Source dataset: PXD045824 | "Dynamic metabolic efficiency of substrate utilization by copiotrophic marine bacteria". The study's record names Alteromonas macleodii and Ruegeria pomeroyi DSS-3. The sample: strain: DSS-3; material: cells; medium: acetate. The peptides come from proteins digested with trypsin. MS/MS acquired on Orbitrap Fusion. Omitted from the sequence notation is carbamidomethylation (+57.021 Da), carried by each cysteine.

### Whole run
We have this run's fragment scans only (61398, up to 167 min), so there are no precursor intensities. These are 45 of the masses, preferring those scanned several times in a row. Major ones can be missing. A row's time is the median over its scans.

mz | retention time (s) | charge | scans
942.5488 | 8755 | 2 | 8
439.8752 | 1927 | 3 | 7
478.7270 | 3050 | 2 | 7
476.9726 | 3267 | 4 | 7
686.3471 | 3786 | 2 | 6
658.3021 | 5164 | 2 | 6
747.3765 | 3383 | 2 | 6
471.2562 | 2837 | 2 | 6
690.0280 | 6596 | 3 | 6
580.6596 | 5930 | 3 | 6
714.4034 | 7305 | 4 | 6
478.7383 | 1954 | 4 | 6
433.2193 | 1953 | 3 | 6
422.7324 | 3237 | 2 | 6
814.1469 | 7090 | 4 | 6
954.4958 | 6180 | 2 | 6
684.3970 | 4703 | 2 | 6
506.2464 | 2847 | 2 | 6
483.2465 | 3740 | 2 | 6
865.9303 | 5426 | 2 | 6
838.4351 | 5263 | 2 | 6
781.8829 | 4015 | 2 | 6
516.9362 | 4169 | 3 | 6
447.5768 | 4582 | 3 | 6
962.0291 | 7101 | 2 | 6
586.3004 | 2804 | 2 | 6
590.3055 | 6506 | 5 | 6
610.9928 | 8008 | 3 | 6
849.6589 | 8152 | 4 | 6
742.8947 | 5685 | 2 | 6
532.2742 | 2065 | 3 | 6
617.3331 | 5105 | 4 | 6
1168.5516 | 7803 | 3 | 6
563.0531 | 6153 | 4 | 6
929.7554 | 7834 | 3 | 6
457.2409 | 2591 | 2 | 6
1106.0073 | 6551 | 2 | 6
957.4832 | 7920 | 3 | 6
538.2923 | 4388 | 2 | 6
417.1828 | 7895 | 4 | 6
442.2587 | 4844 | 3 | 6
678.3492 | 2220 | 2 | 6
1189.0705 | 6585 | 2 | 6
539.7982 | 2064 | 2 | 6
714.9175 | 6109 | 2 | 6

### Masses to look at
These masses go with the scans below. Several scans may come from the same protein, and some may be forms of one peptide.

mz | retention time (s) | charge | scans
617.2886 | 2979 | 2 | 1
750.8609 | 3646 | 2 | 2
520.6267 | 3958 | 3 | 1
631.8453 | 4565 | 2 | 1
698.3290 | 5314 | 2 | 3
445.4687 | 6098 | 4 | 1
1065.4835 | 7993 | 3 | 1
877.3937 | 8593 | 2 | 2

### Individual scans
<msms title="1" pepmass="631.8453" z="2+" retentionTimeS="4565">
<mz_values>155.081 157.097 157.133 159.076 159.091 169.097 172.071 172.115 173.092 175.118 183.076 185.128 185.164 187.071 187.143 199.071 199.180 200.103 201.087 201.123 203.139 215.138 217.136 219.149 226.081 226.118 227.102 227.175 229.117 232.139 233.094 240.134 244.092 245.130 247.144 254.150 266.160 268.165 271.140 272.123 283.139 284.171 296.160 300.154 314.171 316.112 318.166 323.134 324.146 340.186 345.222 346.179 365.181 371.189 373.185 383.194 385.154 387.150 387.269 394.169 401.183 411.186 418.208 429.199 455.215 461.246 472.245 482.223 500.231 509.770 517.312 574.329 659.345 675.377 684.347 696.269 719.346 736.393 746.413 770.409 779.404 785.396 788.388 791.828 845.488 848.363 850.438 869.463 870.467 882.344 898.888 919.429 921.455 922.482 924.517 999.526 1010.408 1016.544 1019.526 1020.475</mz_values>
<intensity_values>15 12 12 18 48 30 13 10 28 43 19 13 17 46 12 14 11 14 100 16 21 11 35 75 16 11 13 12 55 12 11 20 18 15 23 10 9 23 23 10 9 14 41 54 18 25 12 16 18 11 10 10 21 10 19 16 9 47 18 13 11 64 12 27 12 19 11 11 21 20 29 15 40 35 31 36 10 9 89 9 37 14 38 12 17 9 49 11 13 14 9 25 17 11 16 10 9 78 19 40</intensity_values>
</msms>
Annotation: 175.118 y1; 232.139 y2; 461.246 y4; 574.329 y5; 675.377 y6; 746.413 y7; 845.488 y8; 1016.544 y10; 247.144 b2; 418.208 b4; 999.526 y10-NH3; 401.183 b4-NH3; 219.149 a2
Ranking:
* FVGNVATLTQGR [firm, 99%]

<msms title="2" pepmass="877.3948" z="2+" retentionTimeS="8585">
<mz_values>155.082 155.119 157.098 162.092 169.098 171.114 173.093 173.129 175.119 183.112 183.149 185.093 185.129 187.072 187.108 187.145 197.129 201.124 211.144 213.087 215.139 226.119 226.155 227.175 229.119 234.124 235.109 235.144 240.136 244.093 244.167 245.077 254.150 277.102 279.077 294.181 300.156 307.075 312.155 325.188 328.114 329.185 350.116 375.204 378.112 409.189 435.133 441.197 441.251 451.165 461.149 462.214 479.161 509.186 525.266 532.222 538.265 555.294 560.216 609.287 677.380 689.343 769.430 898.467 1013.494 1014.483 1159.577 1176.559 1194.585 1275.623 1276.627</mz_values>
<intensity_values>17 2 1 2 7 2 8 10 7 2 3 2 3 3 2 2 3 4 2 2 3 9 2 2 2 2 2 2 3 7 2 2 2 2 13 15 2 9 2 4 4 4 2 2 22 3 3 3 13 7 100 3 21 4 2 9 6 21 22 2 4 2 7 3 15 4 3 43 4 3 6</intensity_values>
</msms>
Annotation: nothing assigned
Ranking: none found

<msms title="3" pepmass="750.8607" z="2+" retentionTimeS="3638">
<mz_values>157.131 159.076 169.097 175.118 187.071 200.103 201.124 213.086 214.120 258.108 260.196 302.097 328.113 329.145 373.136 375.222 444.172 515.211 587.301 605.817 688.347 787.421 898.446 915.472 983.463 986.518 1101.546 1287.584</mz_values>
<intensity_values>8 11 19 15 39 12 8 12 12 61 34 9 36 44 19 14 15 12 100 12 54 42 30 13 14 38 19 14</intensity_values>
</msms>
Annotation: 260.196 y2; 375.222 y3; 587.301 y5; 688.347 y6; 787.421 y7; 915.472 y8; 986.518 y9; 1101.546 y10; 1287.584 y12; 214.120 b3; 329.145 b4; 515.211 b6; 898.446 y8-NH3; 159.076 int. AD-CO; 187.071 int. AD; 200.103 int. AQ; 201.124 int. VT; 213.086 int. PD; 258.108 int. AAD; 302.097 int. DAD; 328.113 int. PDD; 373.136 int. ADAD
Ranking:
* AAADADAQVTPDDLK [firm, 99%]

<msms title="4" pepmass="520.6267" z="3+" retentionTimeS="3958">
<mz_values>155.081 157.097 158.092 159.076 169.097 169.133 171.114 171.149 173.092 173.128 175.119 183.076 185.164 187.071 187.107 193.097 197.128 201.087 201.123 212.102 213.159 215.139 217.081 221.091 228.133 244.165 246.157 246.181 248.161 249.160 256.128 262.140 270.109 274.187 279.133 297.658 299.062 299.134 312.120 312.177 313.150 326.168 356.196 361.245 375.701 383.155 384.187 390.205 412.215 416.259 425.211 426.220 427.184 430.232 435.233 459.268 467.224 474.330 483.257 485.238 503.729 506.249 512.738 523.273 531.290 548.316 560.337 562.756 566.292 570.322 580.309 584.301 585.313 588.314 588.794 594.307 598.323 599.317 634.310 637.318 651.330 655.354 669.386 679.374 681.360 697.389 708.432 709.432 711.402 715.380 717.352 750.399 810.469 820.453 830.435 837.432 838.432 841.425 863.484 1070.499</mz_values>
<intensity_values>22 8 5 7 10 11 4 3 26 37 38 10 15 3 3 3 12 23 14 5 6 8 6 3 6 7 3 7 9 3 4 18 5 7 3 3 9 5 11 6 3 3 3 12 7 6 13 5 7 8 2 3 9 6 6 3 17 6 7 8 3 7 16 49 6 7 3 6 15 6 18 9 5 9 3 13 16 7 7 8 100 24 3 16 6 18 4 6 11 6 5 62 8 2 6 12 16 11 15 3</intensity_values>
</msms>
Annotation: 175.119 y1; 312.177 y2; 426.220 y3; 523.273 y4; 262.140 y4^2+; 594.307 y5; 297.658 y5^2+; 651.330 y6; 326.168 y6^2+; 750.399 y7; 375.701 y7^2+; 863.484 y8; 197.128 b2; 412.215 b5; 483.257 b6; 584.301 b7; 697.389 b8; 810.469 b9; 158.092 y1-NH3; 506.249 y4-NH3; 634.310 y6-NH3; 566.292 b7-H2O; 679.374 b8-H2O; 169.133 a2; 155.081 int. AT-H2O; 157.097 int. VG; 159.076 int. AS; 169.097 int. PA; 173.092 int. AT; 185.164 int. IV-CO; 212.102 int. PN; 213.159 int. IV; 215.139 int. TL; 228.133 int. VGA; 256.128 int. PAS; 313.150 int. PASG; 384.187 int. PASGA; 485.238 int. PASGAT
Ranking:
* VPASGATLIVGAPNHR [firm, 99%]

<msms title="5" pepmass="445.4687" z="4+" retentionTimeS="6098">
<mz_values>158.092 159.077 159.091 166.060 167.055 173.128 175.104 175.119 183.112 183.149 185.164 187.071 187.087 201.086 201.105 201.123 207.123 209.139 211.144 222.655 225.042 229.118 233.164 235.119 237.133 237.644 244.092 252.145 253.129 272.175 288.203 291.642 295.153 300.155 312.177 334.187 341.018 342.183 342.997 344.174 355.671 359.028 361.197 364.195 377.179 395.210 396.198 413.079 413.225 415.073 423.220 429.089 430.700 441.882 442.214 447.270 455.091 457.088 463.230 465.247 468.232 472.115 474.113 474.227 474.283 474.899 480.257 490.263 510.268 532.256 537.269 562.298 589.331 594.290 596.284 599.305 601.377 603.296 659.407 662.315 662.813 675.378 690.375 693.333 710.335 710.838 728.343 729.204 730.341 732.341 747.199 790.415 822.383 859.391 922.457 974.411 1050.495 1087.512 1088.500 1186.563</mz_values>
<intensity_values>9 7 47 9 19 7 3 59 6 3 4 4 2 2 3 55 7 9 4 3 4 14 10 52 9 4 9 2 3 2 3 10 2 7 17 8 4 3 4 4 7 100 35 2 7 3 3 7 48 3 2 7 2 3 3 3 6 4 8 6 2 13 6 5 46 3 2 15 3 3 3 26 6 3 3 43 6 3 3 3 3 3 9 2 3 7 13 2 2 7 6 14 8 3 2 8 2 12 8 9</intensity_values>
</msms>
Annotation: nothing assigned
Ranking: unidentified
Some peaks fit a peptide that may have been co-isolated: GADLPHVLDMEWTHR (4+, m/z 444.97): 175.119 y1; 244.092 b3; 312.177 y2; 413.225 y3; 599.305 y4; 728.343 y5; 859.391 y6; 974.411 y7; 1186.563 y9

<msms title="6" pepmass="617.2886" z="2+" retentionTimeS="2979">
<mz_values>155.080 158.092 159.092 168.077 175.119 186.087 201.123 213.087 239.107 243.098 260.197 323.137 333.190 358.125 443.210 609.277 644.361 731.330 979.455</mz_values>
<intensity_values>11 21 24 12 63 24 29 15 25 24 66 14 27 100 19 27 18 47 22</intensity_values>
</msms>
Annotation: nothing assigned
Ranking: no confident match

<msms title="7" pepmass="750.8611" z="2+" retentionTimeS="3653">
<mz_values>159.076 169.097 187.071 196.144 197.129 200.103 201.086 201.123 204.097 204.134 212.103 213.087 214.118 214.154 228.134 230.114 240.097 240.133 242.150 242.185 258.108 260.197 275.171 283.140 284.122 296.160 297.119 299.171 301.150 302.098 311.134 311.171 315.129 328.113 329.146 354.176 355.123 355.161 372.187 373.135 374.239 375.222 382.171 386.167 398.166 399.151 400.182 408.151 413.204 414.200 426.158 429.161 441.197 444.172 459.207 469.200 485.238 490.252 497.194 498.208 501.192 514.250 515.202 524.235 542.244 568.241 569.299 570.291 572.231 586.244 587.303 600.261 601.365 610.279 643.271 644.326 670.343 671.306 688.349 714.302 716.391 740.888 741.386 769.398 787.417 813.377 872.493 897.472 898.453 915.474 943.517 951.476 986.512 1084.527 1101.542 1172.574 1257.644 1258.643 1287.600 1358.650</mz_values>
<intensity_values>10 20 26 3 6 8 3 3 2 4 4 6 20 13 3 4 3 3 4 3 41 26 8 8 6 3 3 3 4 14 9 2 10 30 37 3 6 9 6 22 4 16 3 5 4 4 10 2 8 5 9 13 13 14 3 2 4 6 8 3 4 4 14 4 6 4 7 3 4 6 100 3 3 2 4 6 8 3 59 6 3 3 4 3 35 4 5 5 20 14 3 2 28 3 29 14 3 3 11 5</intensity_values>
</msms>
Same precursor as scan 3 and at about the same time. Shared peaks include that scan's y3, y5, y6, y7, y8, y9, y10 and y12.
Annotation: 260.197 y2; 375.222 y3; 490.252 y4; 587.303 y5; 688.349 y6; 787.417 y7; 915.474 y8; 986.512 y9; 1101.542 y10; 1172.574 y11; 1287.600 y12; 1358.650 y13; 214.118 b3; 329.146 b4; 400.182 b5; 515.202 b6; 586.244 b7; 714.302 b8; 813.377 b9; 242.185 y2-H2O; 569.299 y5-H2O; 670.343 y6-H2O; 769.398 y7-H2O; 897.472 y8-H2O; 898.453 y8-NH3; 1084.527 y10-NH3; 671.306 y13-NH3^2+; 311.134 b4-H2O; 382.171 b5-H2O; 497.194 b6-H2O; 568.241 b7-H2O; 301.150 a4; 372.187 a5; 159.076 int. AD-CO; 187.071 int. AD; 200.103 int. AQ; 201.123 int. VT; 213.087 int. PD; 228.134 int. QV; 258.108 int. AAD; 299.171 int. AQV; 302.098 int. DAD; 315.129 int. DAQ; 328.113 int. PDD; 373.135 int. ADAD; 386.167 int. ADAQ; 413.204 int. VTPD; 414.200 int. DAQV; 429.161 int. TPDD; 441.197 int. PDDL
Ranking:
* AAADADAQVTPDDLK [firm, 99%]
Looks chimeric with: QIAENAGVDGAVVAGK (2+, m/z 749.89): 204.134 y2; 242.150 b2; 275.171 y3; 374.239 y4; 601.365 y7; 716.391 y8; 943.517 y11; 1257.644 y14

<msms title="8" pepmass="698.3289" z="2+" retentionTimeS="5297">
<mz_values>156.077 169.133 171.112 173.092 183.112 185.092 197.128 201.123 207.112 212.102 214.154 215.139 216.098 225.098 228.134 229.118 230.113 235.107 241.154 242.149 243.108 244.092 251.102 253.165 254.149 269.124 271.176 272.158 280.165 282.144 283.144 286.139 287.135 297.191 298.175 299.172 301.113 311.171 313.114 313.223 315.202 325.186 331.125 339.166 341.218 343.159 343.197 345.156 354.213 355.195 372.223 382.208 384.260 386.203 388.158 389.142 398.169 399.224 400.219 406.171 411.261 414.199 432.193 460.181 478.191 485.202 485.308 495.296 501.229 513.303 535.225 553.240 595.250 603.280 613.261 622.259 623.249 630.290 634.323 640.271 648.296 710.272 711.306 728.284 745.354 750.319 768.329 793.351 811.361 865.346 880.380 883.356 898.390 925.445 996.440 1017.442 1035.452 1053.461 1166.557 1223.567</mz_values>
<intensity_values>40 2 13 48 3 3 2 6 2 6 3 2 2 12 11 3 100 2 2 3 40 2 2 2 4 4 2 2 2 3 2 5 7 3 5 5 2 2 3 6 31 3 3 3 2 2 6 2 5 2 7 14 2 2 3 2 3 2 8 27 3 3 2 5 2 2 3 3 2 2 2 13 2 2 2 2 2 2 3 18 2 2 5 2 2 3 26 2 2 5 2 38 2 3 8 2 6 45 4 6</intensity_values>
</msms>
Annotation: nothing assigned
Ranking: no confident match

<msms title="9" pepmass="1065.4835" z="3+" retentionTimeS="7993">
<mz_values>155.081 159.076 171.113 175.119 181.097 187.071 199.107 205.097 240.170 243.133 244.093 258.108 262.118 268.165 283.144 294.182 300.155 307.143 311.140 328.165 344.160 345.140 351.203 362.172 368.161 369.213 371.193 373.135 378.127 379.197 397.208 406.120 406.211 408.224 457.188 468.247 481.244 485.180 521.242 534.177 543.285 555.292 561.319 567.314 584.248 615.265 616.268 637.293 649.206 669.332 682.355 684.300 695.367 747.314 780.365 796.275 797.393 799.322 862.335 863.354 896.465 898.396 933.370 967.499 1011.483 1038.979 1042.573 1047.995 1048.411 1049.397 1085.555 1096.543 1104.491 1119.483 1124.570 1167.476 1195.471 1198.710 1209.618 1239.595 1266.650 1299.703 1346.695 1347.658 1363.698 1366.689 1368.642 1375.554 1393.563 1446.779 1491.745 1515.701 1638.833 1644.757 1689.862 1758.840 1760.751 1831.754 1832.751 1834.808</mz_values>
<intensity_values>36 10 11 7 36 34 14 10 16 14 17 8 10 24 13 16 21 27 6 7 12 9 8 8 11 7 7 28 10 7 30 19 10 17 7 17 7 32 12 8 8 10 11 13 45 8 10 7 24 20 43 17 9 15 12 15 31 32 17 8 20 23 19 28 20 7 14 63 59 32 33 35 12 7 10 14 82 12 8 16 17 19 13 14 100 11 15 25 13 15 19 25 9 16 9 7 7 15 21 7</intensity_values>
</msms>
Annotation: 294.182 y2; 408.224 y3; 555.292 y4; 669.332 y5; 797.393 y6; 896.465 y7; 967.499 y8; 1096.543 y9; 1209.618 y10; 1266.650 y11; 1363.698 y12; 682.355 y12^2+; 1491.745 y14; 1638.833 y15; 485.180 b4; 584.248 b5; 747.314 b6; 862.335 b7; 933.370 b8; 1048.411 b9; 1195.471 b10; 1393.563 b12; 1760.751 b15; 1831.754 b16; 780.365 y6-NH3; 1346.695 y12-NH3; 1375.554 b12-H2O; 1515.701 b27-H2O^2+; 457.188 a4; 1167.476 a10; 155.081 int. PG; 159.076 int. DA-CO; 171.113 int. GI; 181.097 int. PT-H2O; 187.071 int. DA; 199.107 int. PT; 205.097 int. FG; 243.133 int. IE; 262.118 int. NF; 268.165 int. PGI; 283.144 int. YF-CO; 300.155 int. GIE; 311.140 int. YF; 344.160 int. PTY-H2O; 362.172 int. PTY; 368.161 int. YFG; 371.193 int. GIEA; 397.208 int. PGIE; 468.247 int. PGIEA; 567.314 int. PGIEAV; 637.293 int. PTYFGA; 1832.751 b16 isotope
Ranking:
* DMTHVYDADFPTYFGAPGIEAVQNFNFK [good, 90%]

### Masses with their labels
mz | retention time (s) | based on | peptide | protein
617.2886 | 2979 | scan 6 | no label | -
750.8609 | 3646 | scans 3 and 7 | AAADADAQVTPDDLK | Cyclase family protein (Q5LVE1)
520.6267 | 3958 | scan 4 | VPASGATLIVGAPNHR | Cyclase family protein (Q5LVE1)
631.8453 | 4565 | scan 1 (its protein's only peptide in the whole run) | FVGNVATLTQGR | TRAP transporter, DctP family, putative (Q5LKW4) (rests on one peptide)
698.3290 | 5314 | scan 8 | no label | -
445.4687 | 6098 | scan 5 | no label | -
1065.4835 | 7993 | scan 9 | DMTHVYDADFPTYFGAPGIEAVQNFNFK | Cyclase family protein (Q5LVE1)
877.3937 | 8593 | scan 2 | no label | -

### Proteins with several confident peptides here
- Scans 3, 4, 7 and 9: 3 peptides of Cyclase family protein (SPO0761, Q5LVE1). These scans cover residues 51-78, 131-145 and 244-259 of its 272 residues.